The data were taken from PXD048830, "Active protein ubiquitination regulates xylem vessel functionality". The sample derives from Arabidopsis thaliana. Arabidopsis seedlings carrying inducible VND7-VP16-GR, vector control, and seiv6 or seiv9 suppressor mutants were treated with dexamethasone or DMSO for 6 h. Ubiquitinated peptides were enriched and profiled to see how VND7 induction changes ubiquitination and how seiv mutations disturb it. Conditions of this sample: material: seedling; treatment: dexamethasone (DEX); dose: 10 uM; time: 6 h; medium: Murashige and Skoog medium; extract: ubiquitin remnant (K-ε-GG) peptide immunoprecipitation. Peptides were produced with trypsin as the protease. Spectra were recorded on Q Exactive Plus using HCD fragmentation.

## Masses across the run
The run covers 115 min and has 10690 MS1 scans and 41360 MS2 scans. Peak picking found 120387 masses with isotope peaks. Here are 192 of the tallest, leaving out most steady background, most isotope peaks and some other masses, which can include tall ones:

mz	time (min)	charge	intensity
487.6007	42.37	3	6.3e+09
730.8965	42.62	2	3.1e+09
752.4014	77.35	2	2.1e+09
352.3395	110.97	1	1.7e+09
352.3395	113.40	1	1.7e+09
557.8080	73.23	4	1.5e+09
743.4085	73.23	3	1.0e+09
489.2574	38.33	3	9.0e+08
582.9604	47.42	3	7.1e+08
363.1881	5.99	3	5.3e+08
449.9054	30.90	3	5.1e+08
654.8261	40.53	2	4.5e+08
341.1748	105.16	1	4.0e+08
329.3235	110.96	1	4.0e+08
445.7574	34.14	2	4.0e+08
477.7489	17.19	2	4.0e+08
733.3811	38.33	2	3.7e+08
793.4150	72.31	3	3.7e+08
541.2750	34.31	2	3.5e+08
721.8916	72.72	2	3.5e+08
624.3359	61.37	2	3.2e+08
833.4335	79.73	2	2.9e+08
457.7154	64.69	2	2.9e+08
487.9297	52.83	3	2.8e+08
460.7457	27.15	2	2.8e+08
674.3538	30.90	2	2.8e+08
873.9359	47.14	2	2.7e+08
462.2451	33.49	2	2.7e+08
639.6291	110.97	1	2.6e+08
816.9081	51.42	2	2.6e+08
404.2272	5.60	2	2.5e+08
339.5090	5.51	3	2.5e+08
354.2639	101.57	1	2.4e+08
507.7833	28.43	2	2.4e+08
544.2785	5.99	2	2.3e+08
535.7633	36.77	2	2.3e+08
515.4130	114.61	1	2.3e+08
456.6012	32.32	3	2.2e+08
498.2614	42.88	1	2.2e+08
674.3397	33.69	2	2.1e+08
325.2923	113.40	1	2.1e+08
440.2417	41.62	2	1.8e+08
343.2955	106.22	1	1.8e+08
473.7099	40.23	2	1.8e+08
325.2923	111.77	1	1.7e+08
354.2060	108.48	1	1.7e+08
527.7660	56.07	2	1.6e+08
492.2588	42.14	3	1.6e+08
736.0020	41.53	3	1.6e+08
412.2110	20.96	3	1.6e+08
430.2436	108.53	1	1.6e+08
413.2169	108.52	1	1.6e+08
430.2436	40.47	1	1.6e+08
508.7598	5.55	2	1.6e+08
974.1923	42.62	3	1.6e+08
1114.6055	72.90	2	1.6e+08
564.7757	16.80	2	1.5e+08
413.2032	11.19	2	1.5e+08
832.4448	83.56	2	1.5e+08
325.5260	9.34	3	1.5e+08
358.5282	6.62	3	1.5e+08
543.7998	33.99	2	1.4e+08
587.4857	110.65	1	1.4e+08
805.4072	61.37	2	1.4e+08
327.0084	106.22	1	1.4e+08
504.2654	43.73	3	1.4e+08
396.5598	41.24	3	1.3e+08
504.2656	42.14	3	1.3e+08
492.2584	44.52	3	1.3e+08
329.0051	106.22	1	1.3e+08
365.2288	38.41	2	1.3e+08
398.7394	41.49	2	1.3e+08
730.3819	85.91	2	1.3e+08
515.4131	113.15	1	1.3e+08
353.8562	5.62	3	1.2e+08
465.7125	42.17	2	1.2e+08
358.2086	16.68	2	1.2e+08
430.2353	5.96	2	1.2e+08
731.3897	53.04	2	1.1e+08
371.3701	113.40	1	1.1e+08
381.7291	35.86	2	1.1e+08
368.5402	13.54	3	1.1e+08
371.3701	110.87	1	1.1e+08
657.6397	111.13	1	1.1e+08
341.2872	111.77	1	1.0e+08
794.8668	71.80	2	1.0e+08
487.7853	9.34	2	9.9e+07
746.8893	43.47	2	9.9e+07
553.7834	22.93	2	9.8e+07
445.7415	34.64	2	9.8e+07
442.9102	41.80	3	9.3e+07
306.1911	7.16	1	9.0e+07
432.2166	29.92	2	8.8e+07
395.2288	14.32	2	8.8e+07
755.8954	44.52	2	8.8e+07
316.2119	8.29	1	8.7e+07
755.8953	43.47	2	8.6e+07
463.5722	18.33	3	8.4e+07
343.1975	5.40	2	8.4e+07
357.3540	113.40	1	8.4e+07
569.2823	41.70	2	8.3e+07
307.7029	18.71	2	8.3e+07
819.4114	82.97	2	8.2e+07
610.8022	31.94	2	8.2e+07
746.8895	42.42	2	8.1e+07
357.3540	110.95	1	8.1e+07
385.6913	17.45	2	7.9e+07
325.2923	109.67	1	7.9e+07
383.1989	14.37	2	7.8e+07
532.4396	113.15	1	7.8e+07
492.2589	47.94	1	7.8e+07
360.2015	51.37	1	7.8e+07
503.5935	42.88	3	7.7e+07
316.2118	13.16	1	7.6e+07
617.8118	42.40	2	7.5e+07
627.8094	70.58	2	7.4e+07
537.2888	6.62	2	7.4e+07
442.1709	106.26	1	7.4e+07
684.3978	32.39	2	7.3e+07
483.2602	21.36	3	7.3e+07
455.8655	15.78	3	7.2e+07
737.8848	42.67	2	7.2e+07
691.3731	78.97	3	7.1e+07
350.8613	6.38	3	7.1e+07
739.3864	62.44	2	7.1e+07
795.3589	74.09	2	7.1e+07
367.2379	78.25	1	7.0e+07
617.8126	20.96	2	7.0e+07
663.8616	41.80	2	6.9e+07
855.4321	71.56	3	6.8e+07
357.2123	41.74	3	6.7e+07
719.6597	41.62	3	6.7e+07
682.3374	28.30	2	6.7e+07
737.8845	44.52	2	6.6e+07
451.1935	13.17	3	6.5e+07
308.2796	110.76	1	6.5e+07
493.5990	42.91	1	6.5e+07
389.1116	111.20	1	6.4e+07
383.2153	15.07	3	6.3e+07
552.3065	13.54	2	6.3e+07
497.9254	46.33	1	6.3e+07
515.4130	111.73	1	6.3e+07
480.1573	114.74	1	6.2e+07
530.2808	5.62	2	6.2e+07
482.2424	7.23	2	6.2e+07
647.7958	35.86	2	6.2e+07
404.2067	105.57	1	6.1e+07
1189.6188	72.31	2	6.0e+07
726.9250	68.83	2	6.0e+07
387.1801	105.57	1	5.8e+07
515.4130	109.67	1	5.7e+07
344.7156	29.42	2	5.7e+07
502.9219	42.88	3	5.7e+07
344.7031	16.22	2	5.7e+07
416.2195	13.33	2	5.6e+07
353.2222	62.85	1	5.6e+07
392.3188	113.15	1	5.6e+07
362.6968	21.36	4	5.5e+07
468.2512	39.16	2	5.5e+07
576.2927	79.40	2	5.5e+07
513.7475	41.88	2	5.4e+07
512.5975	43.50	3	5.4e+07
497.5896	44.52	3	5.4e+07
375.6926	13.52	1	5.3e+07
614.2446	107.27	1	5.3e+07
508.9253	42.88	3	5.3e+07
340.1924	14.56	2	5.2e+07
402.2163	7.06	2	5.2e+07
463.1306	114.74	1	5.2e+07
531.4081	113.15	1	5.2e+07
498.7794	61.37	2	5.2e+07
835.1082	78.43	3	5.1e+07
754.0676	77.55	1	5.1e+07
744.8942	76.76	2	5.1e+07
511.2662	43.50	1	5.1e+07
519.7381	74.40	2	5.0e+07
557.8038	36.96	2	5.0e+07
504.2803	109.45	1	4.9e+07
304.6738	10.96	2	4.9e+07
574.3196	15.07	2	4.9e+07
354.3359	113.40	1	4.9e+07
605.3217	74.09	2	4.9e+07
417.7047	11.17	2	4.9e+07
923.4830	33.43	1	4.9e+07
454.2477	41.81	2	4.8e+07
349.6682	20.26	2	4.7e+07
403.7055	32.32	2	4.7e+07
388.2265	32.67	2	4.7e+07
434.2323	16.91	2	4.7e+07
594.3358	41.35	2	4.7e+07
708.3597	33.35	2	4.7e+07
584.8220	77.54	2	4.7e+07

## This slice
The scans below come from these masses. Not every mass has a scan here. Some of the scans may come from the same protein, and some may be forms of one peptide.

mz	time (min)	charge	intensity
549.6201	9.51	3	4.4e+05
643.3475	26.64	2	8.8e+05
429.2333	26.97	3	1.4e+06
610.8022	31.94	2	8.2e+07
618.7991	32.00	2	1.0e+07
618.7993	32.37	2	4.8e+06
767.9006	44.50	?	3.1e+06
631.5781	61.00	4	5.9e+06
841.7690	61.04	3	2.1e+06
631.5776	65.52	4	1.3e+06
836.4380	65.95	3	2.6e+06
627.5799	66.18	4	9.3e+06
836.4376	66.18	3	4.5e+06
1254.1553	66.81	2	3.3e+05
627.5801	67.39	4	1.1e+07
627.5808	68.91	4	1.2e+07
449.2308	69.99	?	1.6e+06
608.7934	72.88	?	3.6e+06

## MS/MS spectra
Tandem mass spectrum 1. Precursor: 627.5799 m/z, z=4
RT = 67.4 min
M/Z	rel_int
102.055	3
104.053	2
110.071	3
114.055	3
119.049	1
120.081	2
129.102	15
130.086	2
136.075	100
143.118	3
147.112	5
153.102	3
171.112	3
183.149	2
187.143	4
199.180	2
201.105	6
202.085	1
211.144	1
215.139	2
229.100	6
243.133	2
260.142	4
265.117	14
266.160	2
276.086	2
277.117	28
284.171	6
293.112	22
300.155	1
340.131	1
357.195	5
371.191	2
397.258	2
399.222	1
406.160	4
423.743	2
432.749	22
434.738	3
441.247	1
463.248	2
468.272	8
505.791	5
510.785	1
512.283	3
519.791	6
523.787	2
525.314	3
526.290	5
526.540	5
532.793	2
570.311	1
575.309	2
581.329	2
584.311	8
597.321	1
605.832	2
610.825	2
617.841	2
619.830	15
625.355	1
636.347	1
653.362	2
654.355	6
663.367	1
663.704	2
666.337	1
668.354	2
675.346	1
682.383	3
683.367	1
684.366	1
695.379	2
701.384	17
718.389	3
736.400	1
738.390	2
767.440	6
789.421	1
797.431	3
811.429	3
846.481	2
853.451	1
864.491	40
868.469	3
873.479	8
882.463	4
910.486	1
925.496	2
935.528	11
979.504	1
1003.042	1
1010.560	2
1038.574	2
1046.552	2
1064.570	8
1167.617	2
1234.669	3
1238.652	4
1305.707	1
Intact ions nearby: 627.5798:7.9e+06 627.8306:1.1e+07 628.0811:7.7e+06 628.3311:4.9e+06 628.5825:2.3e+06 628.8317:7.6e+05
Assignment: (+42.01)-AYEPMKPTK(+114.04)AGLEAPLEQIHK
Estimated confidence: very likely
Other candidates: (+42.01)-AYEPMK(+114.04)PTKAGLEAPLEQIHK (long shot)
Positional isomers that this scan does not fully resolve.
Annotation (first sequence): 147.112 y1 +K; 284.171 y2 +H; 397.258 y3 +I; 525.314 y4 +Q; 654.355 y5 +E; 767.440 y6 +L; 864.491 y7 +P; 432.749 y7^2; 935.528 y8 +A; 468.272 y8^2; 1064.570 y9 +E; 532.793 y9^2; 1234.669 y11 +GL; 617.841 y11^2; 1305.707 y12 +A; 653.362 y12^2; 873.479 y15^2 +PTK(+114.04); 625.355 y16^3 +K; 1003.042 y17^2 +M; 701.384 y18^3 +P; 526.290 y18^4; 114.055 b1 +(+42.01)-A; 277.117 b2 +Y; 406.160 b3 +E; 129.102 y1-H2O; 130.086 y1-NH3; 266.160 y2-H2O; 636.347 y5-H2O; 846.481 y7-H2O; 423.743 y7-H2O^2; 1046.552 y9-H2O; 523.787 y9-H2O^2; 143.118 internal GL-CO; 171.112 internal GL; 183.149 internal PL-CO; 201.105 internal PM-CO; 211.144 internal PL; 215.139 internal LE-CO; 229.100 internal PM; 243.133 internal LE; 260.142 internal MK; 265.117 internal YE-CO; 293.112 internal YE; 300.155 internal GLE; 357.195 internal PMK; 371.191 internal LEQ; 441.247 internal PTK(+114.04); 512.283 internal PTK(+114.04)A; 581.329 internal PLEQI; 682.383 internal PTK(+114.04)AGL; 718.389 internal PLEQIH; 797.431 internal PMKPTK(+114.04); 102.055 imm E; 104.053 imm M; 110.071 imm H; 136.075 imm Y; 526.540 y18^4 iso1

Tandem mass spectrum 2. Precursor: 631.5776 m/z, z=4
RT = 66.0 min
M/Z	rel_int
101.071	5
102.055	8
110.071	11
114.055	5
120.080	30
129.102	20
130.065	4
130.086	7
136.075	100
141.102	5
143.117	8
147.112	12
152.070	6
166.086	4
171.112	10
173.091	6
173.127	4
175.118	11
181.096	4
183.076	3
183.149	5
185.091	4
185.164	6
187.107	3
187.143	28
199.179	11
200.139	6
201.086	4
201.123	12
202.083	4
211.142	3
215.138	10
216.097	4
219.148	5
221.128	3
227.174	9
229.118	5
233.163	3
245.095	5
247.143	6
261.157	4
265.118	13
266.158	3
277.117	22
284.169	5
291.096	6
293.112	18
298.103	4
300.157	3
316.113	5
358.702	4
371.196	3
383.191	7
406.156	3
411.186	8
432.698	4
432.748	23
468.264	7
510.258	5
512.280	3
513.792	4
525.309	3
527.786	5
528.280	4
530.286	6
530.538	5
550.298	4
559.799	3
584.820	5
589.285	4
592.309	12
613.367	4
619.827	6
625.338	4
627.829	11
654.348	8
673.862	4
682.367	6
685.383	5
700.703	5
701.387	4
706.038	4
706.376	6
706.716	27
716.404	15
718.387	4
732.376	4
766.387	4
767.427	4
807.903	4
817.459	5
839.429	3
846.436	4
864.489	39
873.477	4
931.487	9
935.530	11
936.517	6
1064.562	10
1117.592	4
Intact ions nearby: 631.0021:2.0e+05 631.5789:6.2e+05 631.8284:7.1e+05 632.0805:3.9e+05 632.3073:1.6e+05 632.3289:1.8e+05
Against scan 1, this peptide measures about 15.99 Da heavier. Shared peaks include scan 1's y5, y6, y7, y7^2, y8, y8^2, y9 and y15^2. Moved by the same mass, divided by the ion's charge: that scan's y18^3 to 706.716, y18^4 to 530.286.
Assignment: (+42.01)-AYEPM(+15.99)KPTK(+114.04)AGLEAPLEQIHK
Estimated confidence: likely
Other candidates: (+42.01)-AYEPM(+15.99)K(+114.04)PTKAGLEAPLEQIHK (long shot)
Positional isomers that this scan does not fully resolve.
Annotation (first sequence): 147.112 y1 +K; 284.169 y2 +H; 525.309 y4 +QI; 654.348 y5 +E; 767.427 y6 +L; 864.489 y7 +P; 432.748 y7^2; 935.530 y8 +A; 468.264 y8^2; 1064.562 y9 +E; 550.298 y14^3; 873.477 y15^2 +P; 625.338 y16^3 +K; 706.716 y18^3 +PM(+15.99); 530.286 y18^4; 114.055 b1 +(+42.01)-A; 277.117 b2 +Y; 406.156 b3 +E; 129.102 y1-H2O; 130.086 y1-NH3; 266.158 y2-H2O; 512.280 internal PTK(+114.04)A; 718.387 internal PLEQIH; 101.071 imm Q; 102.055 imm E; 110.071 imm H; 136.075 imm Y; 530.538 y18^4 iso1

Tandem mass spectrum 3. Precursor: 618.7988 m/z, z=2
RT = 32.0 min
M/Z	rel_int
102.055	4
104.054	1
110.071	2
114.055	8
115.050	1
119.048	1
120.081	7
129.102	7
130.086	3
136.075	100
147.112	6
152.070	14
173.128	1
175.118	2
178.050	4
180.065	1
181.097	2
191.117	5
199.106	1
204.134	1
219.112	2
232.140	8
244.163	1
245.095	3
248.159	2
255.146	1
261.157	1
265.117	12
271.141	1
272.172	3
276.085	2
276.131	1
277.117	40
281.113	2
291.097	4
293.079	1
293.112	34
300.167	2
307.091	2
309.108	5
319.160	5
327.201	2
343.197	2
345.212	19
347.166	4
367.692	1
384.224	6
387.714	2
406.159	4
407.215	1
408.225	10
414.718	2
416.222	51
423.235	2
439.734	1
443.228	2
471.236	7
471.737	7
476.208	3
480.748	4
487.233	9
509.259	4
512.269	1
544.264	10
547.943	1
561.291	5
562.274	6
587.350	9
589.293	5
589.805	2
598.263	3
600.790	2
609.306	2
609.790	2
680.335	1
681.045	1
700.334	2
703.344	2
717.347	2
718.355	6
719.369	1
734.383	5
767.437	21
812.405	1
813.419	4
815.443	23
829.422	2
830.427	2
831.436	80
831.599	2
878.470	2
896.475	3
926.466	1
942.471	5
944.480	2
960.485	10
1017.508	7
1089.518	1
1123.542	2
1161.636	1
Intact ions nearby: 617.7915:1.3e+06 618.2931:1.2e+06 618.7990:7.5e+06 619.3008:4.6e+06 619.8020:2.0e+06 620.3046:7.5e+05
Relative to scan 1, this peptide measures about 1270.71 Da lighter. Shared peaks include that scan's b1, b2, b3 and y1. Shifted by that mass, divided by the ion's charge: scan 1's y17^2 to 367.692 (y5^2 here).
Assignment: (+42.01)-AYEPM(+15.99)K(+114.04)PTK
Estimated confidence: near certain
Annotation: 147.112 y1 +K; 248.159 y2 +T; 345.212 y3 +P; 587.350 y4 +K(+114.04); 734.383 y5 +M(+15.99); 367.692 y5^2; 831.436 y6 +P; 416.222 y6^2; 960.485 y7 +E; 480.748 y7^2; 1123.542 y8 +Y; 562.274 y8^2; 114.055 b1 +(+42.01)-A; 277.117 b2 +Y; 406.159 b3 +E; 129.102 y1-H2O; 130.086 y1-NH3; 327.201 y3-H2O; 767.437 y6-CH4SO; 813.419 y6-H2O; 384.224 y6-CH4SO^2; 407.215 y6-H2O^2; 896.475 y7-CH4SO; 942.471 y7-H2O; 471.737 y7-H2O^2; 609.790 precursor-H2O^2; 181.097 internal PT-H2O; 199.106 internal PT; 245.095 internal PM(+15.99); 265.117 internal YE-CO; 293.112 internal YE; 487.233 internal PM(+15.99)K(+114.04); 102.055 imm E; 104.054 imm M; 136.075 imm Y

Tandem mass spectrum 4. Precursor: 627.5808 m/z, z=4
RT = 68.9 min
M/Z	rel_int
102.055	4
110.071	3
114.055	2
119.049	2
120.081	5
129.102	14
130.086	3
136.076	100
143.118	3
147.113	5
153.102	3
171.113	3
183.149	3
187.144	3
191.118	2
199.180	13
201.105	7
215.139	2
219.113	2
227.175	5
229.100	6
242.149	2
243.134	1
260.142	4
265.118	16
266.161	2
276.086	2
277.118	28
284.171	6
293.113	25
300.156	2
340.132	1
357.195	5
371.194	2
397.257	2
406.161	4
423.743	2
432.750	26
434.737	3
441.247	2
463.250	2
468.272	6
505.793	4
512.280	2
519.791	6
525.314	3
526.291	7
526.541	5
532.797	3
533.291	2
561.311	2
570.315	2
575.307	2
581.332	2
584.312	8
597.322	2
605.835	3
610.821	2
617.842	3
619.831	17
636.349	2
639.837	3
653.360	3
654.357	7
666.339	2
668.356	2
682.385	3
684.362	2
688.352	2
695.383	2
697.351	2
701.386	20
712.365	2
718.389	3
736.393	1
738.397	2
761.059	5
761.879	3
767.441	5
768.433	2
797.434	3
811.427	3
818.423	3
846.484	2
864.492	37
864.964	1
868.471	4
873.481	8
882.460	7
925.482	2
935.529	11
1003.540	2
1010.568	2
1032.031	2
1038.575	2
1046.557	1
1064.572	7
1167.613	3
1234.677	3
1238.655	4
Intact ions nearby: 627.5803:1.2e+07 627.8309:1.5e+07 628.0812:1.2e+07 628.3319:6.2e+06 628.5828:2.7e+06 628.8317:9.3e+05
Same precursor as scan 1, but 2 min later. Shared peaks include that scan's y8^2, y9, y11, y11^2, y12^2, y15^2, y18^3 and y18^4.
Assignment: (+42.01)-AYEPMKPTK(+114.04)AGLEAPLEQIHK
Estimated confidence: very likely
Other candidates: (+42.01)-AYEPMK(+114.04)PTKAGLEAPLEQIHK (long shot)
Positional isomers that this scan does not fully resolve.
Annotation (first sequence): 147.113 y1 +K; 284.171 y2 +H; 397.257 y3 +I; 525.314 y4 +Q; 654.357 y5 +E; 767.441 y6 +L; 864.492 y7 +P; 432.750 y7^2; 935.529 y8 +A; 468.272 y8^2; 1064.572 y9 +E; 1234.677 y11 +GL; 617.842 y11^2; 653.360 y12^2 +A; 873.481 y15^2 +PTK(+114.04); 701.386 y18^3 +PMK; 526.291 y18^4; 114.055 b1 +(+42.01)-A; 277.118 b2 +Y; 406.161 b3 +E; 129.102 y1-H2O; 130.086 y1-NH3; 266.161 y2-H2O; 636.349 y5-H2O; 846.484 y7-H2O; 423.743 y7-H2O^2; 1046.557 y9-H2O; 864.964 y15-NH3^2; 143.118 internal GL-CO; 171.113 internal GL; 201.105 internal PM-CO; 215.139 internal LE-CO; 229.100 internal PM; 242.149 internal QI; 243.134 internal LE; 260.142 internal MK; 265.118 internal YE-CO; 293.113 internal YE; 300.156 internal GLE; 357.195 internal PMK; 371.194 internal LEQ; 441.247 internal PTK(+114.04); 512.280 internal PTK(+114.04)A; 581.332 internal PLEQI; 682.385 internal PTK(+114.04)AGL; 718.389 internal PLEQIH; 797.434 internal PMKPTK(+114.04); 102.055 imm E; 110.071 imm H; 136.076 imm Y; 526.541 y18^4 iso1

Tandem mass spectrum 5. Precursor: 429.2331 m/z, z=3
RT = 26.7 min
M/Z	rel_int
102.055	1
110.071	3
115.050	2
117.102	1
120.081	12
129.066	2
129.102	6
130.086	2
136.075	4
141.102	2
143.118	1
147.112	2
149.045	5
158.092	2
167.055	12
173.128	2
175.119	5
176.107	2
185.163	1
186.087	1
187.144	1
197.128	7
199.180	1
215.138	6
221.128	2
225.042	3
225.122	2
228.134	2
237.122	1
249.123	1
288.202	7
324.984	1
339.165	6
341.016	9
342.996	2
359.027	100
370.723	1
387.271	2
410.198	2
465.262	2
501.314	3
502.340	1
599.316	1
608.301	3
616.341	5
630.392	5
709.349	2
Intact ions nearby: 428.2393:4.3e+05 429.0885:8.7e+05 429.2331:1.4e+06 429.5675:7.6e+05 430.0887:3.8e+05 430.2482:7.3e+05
Assignment: EINAK(+114.04)DNVLR
Estimated confidence: near certain
Annotation: 175.119 y1 +R; 288.202 y2 +L; 387.271 y3 +V; 501.314 y4 +N; 616.341 y5 +D; 465.262 y7^2 +AK(+114.04); 158.092 y1-NH3; 599.316 y5-NH3; 225.122 b2-H2O; 339.165 b3-H2O; 102.055 a1; 215.138 a2

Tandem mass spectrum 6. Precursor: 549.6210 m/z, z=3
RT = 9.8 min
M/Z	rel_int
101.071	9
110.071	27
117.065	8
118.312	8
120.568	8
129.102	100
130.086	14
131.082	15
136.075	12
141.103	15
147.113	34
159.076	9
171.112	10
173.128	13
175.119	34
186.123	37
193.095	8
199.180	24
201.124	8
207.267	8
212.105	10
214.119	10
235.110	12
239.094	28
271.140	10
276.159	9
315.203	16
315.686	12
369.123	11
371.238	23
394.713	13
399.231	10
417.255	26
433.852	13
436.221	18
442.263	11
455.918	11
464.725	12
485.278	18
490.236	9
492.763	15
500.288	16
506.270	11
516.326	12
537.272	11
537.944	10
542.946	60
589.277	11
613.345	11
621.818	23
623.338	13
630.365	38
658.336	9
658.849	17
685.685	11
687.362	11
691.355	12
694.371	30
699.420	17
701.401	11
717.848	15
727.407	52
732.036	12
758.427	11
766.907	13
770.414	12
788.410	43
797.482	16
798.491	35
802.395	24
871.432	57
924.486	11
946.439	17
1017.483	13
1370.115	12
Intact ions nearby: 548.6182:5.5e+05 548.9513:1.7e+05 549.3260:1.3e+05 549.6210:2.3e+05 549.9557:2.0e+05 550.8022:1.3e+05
Assignment: KLEATSGDSGANVK(+114.04)R
Estimated confidence: near certain
Annotation: 175.119 y1 +R; 417.255 y2 +K(+114.04); 516.326 y3 +V; 630.365 y4 +N; 315.686 y4^2; 701.401 y5 +A; 758.427 y6 +G; 442.263 b4; 687.362 b7 +TSG; 802.395 b8 +D; 946.439 b10 +SG; 1017.483 b11 +A; 613.345 y4-NH3; 464.725 b10-H2O^2

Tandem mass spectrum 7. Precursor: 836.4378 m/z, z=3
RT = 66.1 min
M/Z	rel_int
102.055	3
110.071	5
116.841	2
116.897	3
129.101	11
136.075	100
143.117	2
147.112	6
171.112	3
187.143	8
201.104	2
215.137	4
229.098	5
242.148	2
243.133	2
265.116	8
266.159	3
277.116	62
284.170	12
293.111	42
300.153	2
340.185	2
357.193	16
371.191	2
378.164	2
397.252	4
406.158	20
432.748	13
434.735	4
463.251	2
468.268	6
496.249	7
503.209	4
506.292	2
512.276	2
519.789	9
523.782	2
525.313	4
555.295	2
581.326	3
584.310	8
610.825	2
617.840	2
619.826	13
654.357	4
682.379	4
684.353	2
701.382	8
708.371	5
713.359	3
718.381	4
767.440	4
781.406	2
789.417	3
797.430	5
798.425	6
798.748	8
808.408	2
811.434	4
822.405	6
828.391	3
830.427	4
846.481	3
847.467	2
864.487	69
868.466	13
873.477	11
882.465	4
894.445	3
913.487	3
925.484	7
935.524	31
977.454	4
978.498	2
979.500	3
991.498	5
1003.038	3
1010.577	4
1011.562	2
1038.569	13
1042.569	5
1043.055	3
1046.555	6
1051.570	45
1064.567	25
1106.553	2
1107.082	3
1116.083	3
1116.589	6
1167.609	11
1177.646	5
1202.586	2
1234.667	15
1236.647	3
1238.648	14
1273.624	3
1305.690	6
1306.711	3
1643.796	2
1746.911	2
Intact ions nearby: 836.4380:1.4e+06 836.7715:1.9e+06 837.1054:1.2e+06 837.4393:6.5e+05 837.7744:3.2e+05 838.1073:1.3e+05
The same neutral mass as scan 1, at another charge. Recurring here: that scan's y8^2, y9, y11, y11^2, y12, y15^2, y17^2 and y18^3.
Assignment: (+42.01)-AYEPMKPTK(+114.04)AGLEAPLEQIHK
Estimated confidence: very likely
Annotation: 147.112 y1 +K; 284.170 y2 +H; 397.252 y3 +I; 525.313 y4 +Q; 654.357 y5 +E; 767.440 y6 +L; 864.487 y7 +P; 432.748 y7^2; 935.524 y8 +A; 468.268 y8^2; 1064.567 y9 +E; 1177.646 y10 +L; 1234.667 y11 +G; 617.840 y11^2; 1305.690 y12 +A; 873.477 y15^2 +PTK(+114.04); 1003.038 y17^2 +MK; 1051.570 y18^2 +P; 701.382 y18^3; 1116.083 y19^2 +E; 798.748 y20^3 +Y; 277.116 b2 +(+42.01)-AY; 406.158 b3 +E; 503.209 b4 +P; 1202.586 b9; 1273.624 b10 +A; 1643.796 b14; 822.405 b14^2; 129.101 y1-H2O; 266.159 y2-H2O; 846.481 y7-H2O; 847.467 y7-NH3; 1046.555 y9-H2O; 523.782 y9-H2O^2; 1042.569 y18-H2O^2; 1043.055 y18-NH3^2; 1107.082 y19-H2O^2; 713.359 b12-H2O^2; 378.164 a3; 830.427 precursor-H2O^3; 143.117 internal GL-CO; 171.112 internal GL; 201.104 internal PM-CO; 215.137 internal LE-CO; 229.098 internal PM; 242.148 internal QI; 243.133 internal LE; 265.116 internal YE-CO; 293.111 internal YE; 300.153 internal GLE; 340.185 internal PLE; 357.193 internal PMK; 371.191 internal LEQ; 512.276 internal PTK(+114.04)A; 555.295 internal PMKPT; 581.326 internal PLEQI; 682.379 internal PTK(+114.04)AGL; 718.381 internal PLEQIH; 797.430 internal PMKPTK(+114.04); 102.055 imm E; 110.071 imm H; 136.075 imm Y; 1116.589 y19^2 iso1

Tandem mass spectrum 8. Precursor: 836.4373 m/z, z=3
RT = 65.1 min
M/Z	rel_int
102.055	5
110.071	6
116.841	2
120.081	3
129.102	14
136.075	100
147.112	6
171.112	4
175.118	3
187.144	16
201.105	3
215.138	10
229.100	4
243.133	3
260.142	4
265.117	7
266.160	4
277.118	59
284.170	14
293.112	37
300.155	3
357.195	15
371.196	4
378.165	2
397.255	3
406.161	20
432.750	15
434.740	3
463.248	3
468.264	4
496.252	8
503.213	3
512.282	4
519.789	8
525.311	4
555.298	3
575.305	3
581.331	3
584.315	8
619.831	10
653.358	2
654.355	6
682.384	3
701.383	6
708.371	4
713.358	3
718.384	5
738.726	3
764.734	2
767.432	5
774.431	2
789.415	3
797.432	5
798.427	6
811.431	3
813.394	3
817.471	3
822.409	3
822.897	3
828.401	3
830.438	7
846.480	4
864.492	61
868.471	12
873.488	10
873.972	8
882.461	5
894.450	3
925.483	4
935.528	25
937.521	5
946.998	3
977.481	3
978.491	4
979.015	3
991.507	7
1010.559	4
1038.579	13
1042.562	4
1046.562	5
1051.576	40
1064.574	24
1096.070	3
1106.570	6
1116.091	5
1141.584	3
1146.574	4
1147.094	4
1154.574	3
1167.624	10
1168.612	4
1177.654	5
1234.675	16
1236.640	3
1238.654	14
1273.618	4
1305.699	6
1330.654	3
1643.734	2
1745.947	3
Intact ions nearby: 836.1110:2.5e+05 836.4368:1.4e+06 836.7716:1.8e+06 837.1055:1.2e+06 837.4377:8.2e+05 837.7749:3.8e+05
Same neutral mass as scan 1, at another charge, but 2 min earlier. The peaks in common include scan 1's y8, y8^2, y9, y11, y12, y12^2, y15^2 and y18^3.
Assignment: (+42.01)-AYEPMKPTK(+114.04)AGLEAPLEQIHK
Estimated confidence: near certain
Annotation: 147.112 y1 +K; 284.170 y2 +H; 397.255 y3 +I; 525.311 y4 +Q; 654.355 y5 +E; 767.432 y6 +L; 864.492 y7 +P; 432.750 y7^2; 935.528 y8 +A; 468.264 y8^2; 1064.574 y9 +E; 1177.654 y10 +L; 1234.675 y11 +G; 1305.699 y12 +A; 653.358 y12^2; 774.431 y13^2 +K(+114.04); 1745.947 y15 +PT; 873.488 y15^2; 937.521 y16^2 +K; 1051.576 y18^2 +PM; 701.383 y18^3; 1116.091 y19^2 +E; 277.118 b2 +(+42.01)-AY; 406.161 b3 +E; 503.213 b4 +P; 1273.618 b10; 1330.654 b11 +G; 822.409 b14^2 +LEA; 129.102 y1-H2O; 266.160 y2-H2O; 846.480 y7-H2O; 1046.562 y9-H2O; 1042.562 y18-H2O^2; 713.358 b12-H2O^2; 813.394 b14-H2O^2; 378.165 a3; 830.438 precursor-H2O^3; 171.112 internal GL; 201.105 internal PM-CO; 215.138 internal LE-CO; 229.100 internal PM; 243.133 internal LE; 260.142 internal MK; 265.117 internal YE-CO; 293.112 internal YE; 300.155 internal GLE; 357.195 internal PMK; 512.282 internal PTK(+114.04)A; 555.298 internal PMKPT; 581.331 internal PLEQI; 682.384 internal PTK(+114.04)AGL; 718.384 internal PLEQIH; 797.432 internal PMKPTK(+114.04); 102.055 imm E; 110.071 imm H; 136.075 imm Y

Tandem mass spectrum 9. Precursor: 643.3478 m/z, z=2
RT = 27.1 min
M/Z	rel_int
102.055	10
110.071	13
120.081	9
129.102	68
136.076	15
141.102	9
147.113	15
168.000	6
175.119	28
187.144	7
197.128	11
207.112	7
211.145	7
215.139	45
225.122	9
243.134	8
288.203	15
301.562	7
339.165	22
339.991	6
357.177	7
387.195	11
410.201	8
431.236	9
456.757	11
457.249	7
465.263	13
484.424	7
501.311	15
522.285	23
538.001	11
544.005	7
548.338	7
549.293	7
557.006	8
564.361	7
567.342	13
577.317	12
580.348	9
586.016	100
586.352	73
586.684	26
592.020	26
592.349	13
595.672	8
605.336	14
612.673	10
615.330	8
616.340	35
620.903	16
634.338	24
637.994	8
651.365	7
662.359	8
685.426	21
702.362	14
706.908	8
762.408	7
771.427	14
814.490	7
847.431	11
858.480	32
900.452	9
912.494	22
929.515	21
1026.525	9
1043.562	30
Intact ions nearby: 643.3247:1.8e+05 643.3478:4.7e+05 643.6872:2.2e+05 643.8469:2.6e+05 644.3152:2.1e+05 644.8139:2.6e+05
The same neutral mass as scan 5, in a different charge state and at about the same time. Recurring here: that scan's y1, y2, y4, y5 and y7^2.
Assignment: EINAK(+114.04)DNVLR
Estimated confidence: near certain
Annotation: 175.119 y1 +R; 288.203 y2 +L; 501.311 y4 +NV; 616.340 y5 +D; 858.480 y6 +K(+114.04); 929.515 y7 +A; 465.263 y7^2; 1043.562 y8 +N; 522.285 y8^2; 243.134 b2 +EI; 357.177 b3 +N; 912.494 y7-NH3; 1026.525 y8-NH3; 225.122 b2-H2O; 339.165 b3-H2O; 410.201 b4-H2O; 102.055 a1; 215.139 a2; 634.338 precursor-H2O^2

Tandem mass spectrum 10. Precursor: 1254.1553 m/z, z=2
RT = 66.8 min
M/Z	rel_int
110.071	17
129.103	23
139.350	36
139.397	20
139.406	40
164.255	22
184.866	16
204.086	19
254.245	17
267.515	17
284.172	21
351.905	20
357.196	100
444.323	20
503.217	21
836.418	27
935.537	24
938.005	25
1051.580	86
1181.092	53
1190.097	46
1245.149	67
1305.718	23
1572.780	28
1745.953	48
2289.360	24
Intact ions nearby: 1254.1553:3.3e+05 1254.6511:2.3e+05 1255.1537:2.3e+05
The same neutral mass as scan 7, in a different charge state. Recurring here: scan 7's b4, y2, y8, y12 and y18^2.
Assignment: (+42.01)-AYEPMKPTK(+114.04)AGLEAPLEQIHK
Estimated confidence: very likely
Annotation: 284.172 y2 +HK; 935.537 y8; 1305.718 y12; 1745.953 y15 +PTK(+114.04); 1051.580 y18^2 +PMK; 503.217 b4; 1572.780 b13; 1181.092 b20^2; 129.103 y1-H2O; 1245.149 precursor-H2O^2; 357.196 internal PMK; 110.071 imm H

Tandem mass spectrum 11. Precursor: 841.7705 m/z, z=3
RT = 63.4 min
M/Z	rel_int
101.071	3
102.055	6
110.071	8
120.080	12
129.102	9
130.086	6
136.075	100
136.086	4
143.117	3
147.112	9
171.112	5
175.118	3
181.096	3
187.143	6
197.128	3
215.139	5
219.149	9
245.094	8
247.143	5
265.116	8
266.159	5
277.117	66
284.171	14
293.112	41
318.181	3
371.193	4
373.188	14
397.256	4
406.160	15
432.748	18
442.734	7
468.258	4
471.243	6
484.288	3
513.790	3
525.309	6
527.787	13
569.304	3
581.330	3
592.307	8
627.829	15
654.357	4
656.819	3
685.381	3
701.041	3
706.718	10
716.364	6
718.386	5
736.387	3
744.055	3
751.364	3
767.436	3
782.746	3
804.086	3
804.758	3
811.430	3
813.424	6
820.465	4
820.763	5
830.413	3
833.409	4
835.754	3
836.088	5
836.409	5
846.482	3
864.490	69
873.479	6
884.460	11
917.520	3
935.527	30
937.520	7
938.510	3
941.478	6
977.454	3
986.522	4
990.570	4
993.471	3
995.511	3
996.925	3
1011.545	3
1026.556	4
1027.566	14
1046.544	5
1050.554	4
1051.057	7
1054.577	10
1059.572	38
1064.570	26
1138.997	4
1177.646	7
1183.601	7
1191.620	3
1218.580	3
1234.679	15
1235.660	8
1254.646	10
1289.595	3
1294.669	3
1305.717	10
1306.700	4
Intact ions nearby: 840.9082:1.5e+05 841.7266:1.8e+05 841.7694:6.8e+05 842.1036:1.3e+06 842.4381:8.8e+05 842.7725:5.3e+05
Relative to scan 10, this peptide measures about 15.99 Da heavier. Recurring here: that scan's y2, y8 and y12. Moved by the same mass, divided by the ion's charge: scan 10's y18^2 to 1059.572.
Assignment: (+42.01)-AYEPM(+15.99)KPTK(+114.04)AGLEAPLEQIHK
Estimated confidence: very likely
Annotation: 147.112 y1 +K; 284.171 y2 +H; 397.256 y3 +I; 525.309 y4 +Q; 654.357 y5 +E; 767.436 y6 +L; 864.490 y7 +P; 432.748 y7^2; 935.527 y8 +A; 1064.570 y9 +E; 1177.646 y10 +L; 1234.679 y11 +G; 1305.717 y12 +A; 873.479 y15^2 +PTK(+114.04); 937.520 y16^2 +K; 1059.572 y18^2 +PM(+15.99); 706.718 y18^3; 804.086 y20^3 +YE; 277.117 b2 +(+42.01)-AY; 406.160 b3 +E; 1218.580 b9; 1289.595 b10 +A; 830.413 b14^2; 129.102 y1-H2O; 130.086 y1-NH3; 266.159 y2-H2O; 846.482 y7-H2O; 917.520 y8-H2O; 1046.544 y9-H2O; 1027.566 y18-CH4SO^2; 1050.554 y18-H2O^2; 1051.057 y18-NH3^2; 835.754 precursor-H2O^3; 836.088 precursor-NH3^3; 143.117 internal GL-CO; 171.112 internal GL; 245.094 internal PM(+15.99); 265.116 internal YE-CO; 293.112 internal YE; 371.193 internal LEQ; 373.188 internal PM(+15.99)K; 484.288 internal K(+114.04)AGL; 569.304 internal PTK(+114.04)AG; 581.330 internal PLEQI; 718.386 internal PLEQIH; 813.424 internal PM(+15.99)KPTK(+114.04); 101.071 imm Q; 102.055 imm E; 110.071 imm H; 136.075 imm Y

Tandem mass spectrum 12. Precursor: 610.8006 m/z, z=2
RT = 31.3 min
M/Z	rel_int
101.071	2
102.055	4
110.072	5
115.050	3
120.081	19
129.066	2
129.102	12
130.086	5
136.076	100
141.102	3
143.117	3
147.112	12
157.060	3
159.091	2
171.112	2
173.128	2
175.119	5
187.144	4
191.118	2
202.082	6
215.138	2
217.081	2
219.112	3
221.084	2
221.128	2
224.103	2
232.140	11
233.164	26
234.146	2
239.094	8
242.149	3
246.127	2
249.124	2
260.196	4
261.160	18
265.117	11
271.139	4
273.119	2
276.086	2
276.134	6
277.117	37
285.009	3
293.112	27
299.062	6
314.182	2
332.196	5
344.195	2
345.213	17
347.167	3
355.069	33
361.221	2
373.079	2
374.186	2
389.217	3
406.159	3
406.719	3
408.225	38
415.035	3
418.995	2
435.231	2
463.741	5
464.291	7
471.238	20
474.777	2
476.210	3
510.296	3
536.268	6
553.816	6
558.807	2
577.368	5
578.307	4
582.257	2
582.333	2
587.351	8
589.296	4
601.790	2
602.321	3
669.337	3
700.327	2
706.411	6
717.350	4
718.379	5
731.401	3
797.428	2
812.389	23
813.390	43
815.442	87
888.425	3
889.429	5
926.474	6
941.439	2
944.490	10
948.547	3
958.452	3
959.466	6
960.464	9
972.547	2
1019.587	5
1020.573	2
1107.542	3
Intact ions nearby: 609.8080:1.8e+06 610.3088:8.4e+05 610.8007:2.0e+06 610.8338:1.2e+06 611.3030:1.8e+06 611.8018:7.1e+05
Relative to scan 3, the neutral mass is about 16.00 Da lighter. Shared peaks include that scan's b2, b3, y1, y3 and y4. Moved by the same mass, divided by the ion's charge: scan 3's y6 to 815.442, y6^2 to 408.225, y7 to 944.490, y8 to 1107.542.
Assignment: (+42.01)-AYEPMK(+114.04)PTK
Estimated confidence: near certain
Annotation: 147.112 y1 +K; 345.213 y3 +PT; 587.351 y4 +K(+114.04); 815.442 y6 +PM; 408.225 y6^2; 944.490 y7 +E; 1107.542 y8 +Y; 277.117 b2 +(+42.01)-AY; 406.159 b3 +E; 129.102 y1-H2O; 130.086 y1-NH3; 797.428 y6-H2O; 926.474 y7-H2O; 463.741 y7-H2O^2; 249.124 a2; 601.790 precursor-H2O^2; 265.117 internal YE-CO; 293.112 internal YE; 374.186 internal MK(+114.04); 471.238 internal PMK(+114.04); 669.337 internal PMK(+114.04)PT; 102.055 imm E; 136.076 imm Y

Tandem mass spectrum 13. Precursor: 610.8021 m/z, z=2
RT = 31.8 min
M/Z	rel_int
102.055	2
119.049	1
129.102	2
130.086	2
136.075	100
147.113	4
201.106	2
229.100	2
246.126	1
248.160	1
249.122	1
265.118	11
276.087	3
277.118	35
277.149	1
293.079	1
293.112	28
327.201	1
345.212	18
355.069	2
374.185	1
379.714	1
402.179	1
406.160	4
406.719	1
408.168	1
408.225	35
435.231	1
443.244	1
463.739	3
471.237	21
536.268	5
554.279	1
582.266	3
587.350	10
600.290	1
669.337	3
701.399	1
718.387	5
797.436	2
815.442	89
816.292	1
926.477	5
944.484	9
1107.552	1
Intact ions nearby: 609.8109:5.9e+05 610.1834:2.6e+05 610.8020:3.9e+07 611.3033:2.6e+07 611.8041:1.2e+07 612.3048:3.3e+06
Same precursor as scan 12. Recurring here: scan 12's b3, y1, y3, y4, y6, y6^2, y7 and y8.
Assignment: (+42.01)-AYEPMK(+114.04)PTK
Estimated confidence: near certain
Annotation: 147.113 y1 +K; 248.160 y2 +T; 345.212 y3 +P; 587.350 y4 +K(+114.04); 718.387 y5 +M; 815.442 y6 +P; 408.225 y6^2; 944.484 y7 +E; 1107.552 y8 +Y; 554.279 y8^2; 277.118 b2 +(+42.01)-AY; 406.160 b3 +E; 129.102 y1-H2O; 130.086 y1-NH3; 327.201 y3-H2O; 797.436 y6-H2O; 926.477 y7-H2O; 463.739 y7-H2O^2; 249.122 a2; 201.106 internal PM-CO; 229.100 internal PM; 265.118 internal YE-CO; 293.112 internal YE; 374.185 internal MK(+114.04); 471.237 internal PMK(+114.04); 669.337 internal PMK(+114.04)PT; 102.055 imm E; 136.075 imm Y

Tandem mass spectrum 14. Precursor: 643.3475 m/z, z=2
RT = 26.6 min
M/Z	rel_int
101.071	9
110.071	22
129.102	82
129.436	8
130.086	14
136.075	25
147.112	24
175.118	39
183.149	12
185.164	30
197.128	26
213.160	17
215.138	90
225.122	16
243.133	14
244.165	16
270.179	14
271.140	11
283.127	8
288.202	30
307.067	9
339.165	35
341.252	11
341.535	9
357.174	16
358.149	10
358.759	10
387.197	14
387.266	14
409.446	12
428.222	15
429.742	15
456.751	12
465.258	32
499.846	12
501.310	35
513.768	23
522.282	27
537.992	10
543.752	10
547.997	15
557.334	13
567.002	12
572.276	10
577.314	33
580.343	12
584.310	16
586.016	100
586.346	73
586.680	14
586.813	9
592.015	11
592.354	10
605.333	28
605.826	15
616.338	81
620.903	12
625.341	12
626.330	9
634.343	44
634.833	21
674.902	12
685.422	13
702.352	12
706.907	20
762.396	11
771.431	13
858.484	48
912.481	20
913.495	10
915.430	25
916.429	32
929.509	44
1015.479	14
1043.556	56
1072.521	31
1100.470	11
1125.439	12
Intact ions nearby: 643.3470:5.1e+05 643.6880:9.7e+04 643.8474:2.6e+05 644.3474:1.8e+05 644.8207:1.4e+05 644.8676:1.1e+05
The same precursor as scan 9. The peaks in common include that scan's y2, y4, y5, y6, y7, y7^2, y8 and y8^2.
Assignment: EINAK(+114.04)DNVLR
Estimated confidence: near certain
Annotation: 175.118 y1 +R; 288.202 y2 +L; 387.266 y3 +V; 501.310 y4 +N; 616.338 y5 +D; 858.484 y6 +K(+114.04); 429.742 y6^2; 929.509 y7 +A; 465.258 y7^2; 1043.556 y8 +N; 522.282 y8^2; 243.133 b2 +EI; 357.174 b3 +N; 912.481 y7-NH3; 456.751 y7-NH3^2; 513.768 y8-NH3^2; 225.122 b2-H2O; 339.165 b3-H2O; 215.138 a2; 634.343 precursor-H2O^2; 634.833 precursor-NH3^2; 185.164 internal VL-CO; 213.160 internal VL; 428.222 internal NAK(+114.04)

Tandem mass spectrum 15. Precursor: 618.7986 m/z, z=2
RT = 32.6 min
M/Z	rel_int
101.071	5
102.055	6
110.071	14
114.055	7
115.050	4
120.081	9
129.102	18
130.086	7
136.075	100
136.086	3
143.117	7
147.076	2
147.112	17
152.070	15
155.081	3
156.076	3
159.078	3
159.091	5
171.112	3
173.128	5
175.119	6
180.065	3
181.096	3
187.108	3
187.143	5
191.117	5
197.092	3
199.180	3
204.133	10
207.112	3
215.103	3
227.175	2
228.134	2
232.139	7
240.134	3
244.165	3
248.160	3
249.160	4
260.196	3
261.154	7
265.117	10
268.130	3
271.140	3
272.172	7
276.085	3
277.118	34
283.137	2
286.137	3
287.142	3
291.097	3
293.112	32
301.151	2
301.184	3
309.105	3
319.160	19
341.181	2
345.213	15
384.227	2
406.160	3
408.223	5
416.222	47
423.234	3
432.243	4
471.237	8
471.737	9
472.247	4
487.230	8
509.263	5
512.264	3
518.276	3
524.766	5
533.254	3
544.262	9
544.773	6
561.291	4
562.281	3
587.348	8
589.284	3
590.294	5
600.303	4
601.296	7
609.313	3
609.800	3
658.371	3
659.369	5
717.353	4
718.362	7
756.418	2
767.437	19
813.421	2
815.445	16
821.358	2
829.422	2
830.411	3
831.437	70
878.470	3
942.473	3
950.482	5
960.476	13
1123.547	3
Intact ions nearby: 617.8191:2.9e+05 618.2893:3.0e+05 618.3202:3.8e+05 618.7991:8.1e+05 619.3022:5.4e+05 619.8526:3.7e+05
The same precursor as scan 3. Shared peaks include that scan's y1, y2, y3, y4, y6, y6^2, y7 and y8.
Assignment: (+42.01)-AYEPM(+15.99)K(+114.04)PTK
Estimated confidence: near certain
Annotation: 147.112 y1 +K; 248.160 y2 +T; 345.213 y3 +P; 587.348 y4 +K(+114.04); 831.437 y6 +PM(+15.99); 416.222 y6^2; 960.476 y7 +E; 1123.547 y8 +Y; 114.055 b1 +(+42.01)-A; 277.118 b2 +Y; 406.160 b3 +E; 129.102 y1-H2O; 130.086 y1-NH3; 717.353 y5-NH3; 767.437 y6-CH4SO; 813.421 y6-H2O; 942.473 y7-H2O; 471.737 y7-H2O^2; 609.800 precursor-H2O^2; 265.117 internal YE-CO; 293.112 internal YE; 487.230 internal PM(+15.99)K(+114.04); 102.055 imm E; 136.075 imm Y

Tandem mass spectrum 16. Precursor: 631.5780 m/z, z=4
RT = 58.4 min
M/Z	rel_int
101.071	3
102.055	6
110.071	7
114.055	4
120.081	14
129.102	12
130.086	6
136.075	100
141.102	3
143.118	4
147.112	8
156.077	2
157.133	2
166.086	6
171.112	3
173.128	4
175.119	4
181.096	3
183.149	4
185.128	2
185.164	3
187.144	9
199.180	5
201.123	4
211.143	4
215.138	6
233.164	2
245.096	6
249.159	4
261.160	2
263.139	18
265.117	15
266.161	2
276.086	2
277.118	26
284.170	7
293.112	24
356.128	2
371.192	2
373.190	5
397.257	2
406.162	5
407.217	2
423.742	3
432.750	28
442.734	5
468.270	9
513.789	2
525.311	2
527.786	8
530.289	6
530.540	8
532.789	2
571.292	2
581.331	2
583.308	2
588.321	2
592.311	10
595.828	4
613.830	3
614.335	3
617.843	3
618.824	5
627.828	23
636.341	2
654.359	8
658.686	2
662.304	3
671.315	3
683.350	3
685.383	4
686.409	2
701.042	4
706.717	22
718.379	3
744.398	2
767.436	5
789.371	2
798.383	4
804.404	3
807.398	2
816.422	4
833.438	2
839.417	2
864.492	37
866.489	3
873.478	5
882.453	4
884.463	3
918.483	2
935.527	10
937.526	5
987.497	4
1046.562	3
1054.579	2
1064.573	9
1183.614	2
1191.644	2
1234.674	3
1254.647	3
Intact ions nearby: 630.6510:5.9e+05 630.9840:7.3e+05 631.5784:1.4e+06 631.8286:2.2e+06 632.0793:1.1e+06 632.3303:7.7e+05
The same neutral mass as scan 11, at another charge, but 5 min earlier. Recurring here: scan 11's y7, y7^2, y8, y9, y11, y15^2, y16^2 and y18^3.
Assignment: (+42.01)-AYEPM(+15.99)KPTK(+114.04)AGLEAPLEQIHK
Estimated confidence: very likely
Other candidates: (+42.01)-AYEPM(+15.99)K(+114.04)PTKAGLEAPLEQIHK (long shot)
Positional isomers that this scan does not fully resolve.
Annotation (first sequence): 147.112 y1 +K; 284.170 y2 +H; 397.257 y3 +I; 525.311 y4 +Q; 654.359 y5 +E; 767.436 y6 +L; 864.492 y7 +P; 432.750 y7^2; 935.527 y8 +A; 468.270 y8^2; 1064.573 y9 +E; 532.789 y9^2; 1234.674 y11 +GL; 617.843 y11^2; 873.478 y15^2; 937.526 y16^2 +K; 706.717 y18^3 +PM(+15.99); 530.289 y18^4; 114.055 b1 +(+42.01)-A; 277.118 b2 +Y; 406.162 b3 +E; 129.102 y1-H2O; 130.086 y1-NH3; 266.161 y2-H2O; 636.341 y5-H2O; 423.742 y7-H2O^2; 1046.562 y9-H2O; 143.118 internal GL-CO; 171.112 internal GL; 183.149 internal PL-CO; 211.143 internal PL; 245.096 internal PM(+15.99); 265.117 internal YE-CO; 293.112 internal YE; 371.192 internal LEQ; 373.190 internal PM(+15.99)K; 571.292 internal PM(+15.99)KPT; 581.331 internal PLEQI; 101.071 imm Q; 102.055 imm E; 110.071 imm H; 136.075 imm Y; 530.540 y18^4 iso1

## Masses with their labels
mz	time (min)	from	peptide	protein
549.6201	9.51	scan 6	KLEATSGDSGANVK(+114.04)R	VHA-G2
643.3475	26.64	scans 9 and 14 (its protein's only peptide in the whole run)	EINAK(+114.04)DNVLR	ACT (rests on one peptide)
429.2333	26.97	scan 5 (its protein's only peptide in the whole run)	EINAK(+114.04)DNVLR	ACT (rests on one peptide)
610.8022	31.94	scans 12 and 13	(+42.01)-AYEPMK(+114.04)PTK	RPS20B
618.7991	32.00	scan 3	(+42.01)-AYEPM(+15.99)K(+114.04)PTK	RPS20B
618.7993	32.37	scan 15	(+42.01)-AYEPM(+15.99)K(+114.04)PTK	RPS20B
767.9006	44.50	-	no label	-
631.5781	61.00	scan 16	(+42.01)-AYEPM(+15.99)KPTK(+114.04)AGLEAPLEQIHK (site uncertain)	RPS20B
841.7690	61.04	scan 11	(+42.01)-AYEPM(+15.99)KPTK(+114.04)AGLEAPLEQIHK	RPS20B
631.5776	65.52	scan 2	(+42.01)-AYEPM(+15.99)KPTK(+114.04)AGLEAPLEQIHK (site uncertain)	RPS20B
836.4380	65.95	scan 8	(+42.01)-AYEPMKPTK(+114.04)AGLEAPLEQIHK	RPS20B
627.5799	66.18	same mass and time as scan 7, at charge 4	(+42.01)-AYEPMKPTK(+114.04)AGLEAPLEQIHK	RPS20B
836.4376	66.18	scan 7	(+42.01)-AYEPMKPTK(+114.04)AGLEAPLEQIHK	RPS20B
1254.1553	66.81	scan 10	(+42.01)-AYEPMKPTK(+114.04)AGLEAPLEQIHK	RPS20B
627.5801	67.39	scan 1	(+42.01)-AYEPMKPTK(+114.04)AGLEAPLEQIHK (site uncertain)	RPS20B
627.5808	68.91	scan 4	(+42.01)-AYEPMKPTK(+114.04)AGLEAPLEQIHK (site uncertain)	RPS20B
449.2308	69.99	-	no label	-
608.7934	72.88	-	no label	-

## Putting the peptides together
- Scans 1, 2, 3, 4, 7, 8, 10, 11, 12, 13, 15 and 16: 2 peptides of Small ribosomal subunit protein uS10y (RPS20B, Q9STY6). These scans cover residues 2-22 of its 122 residues.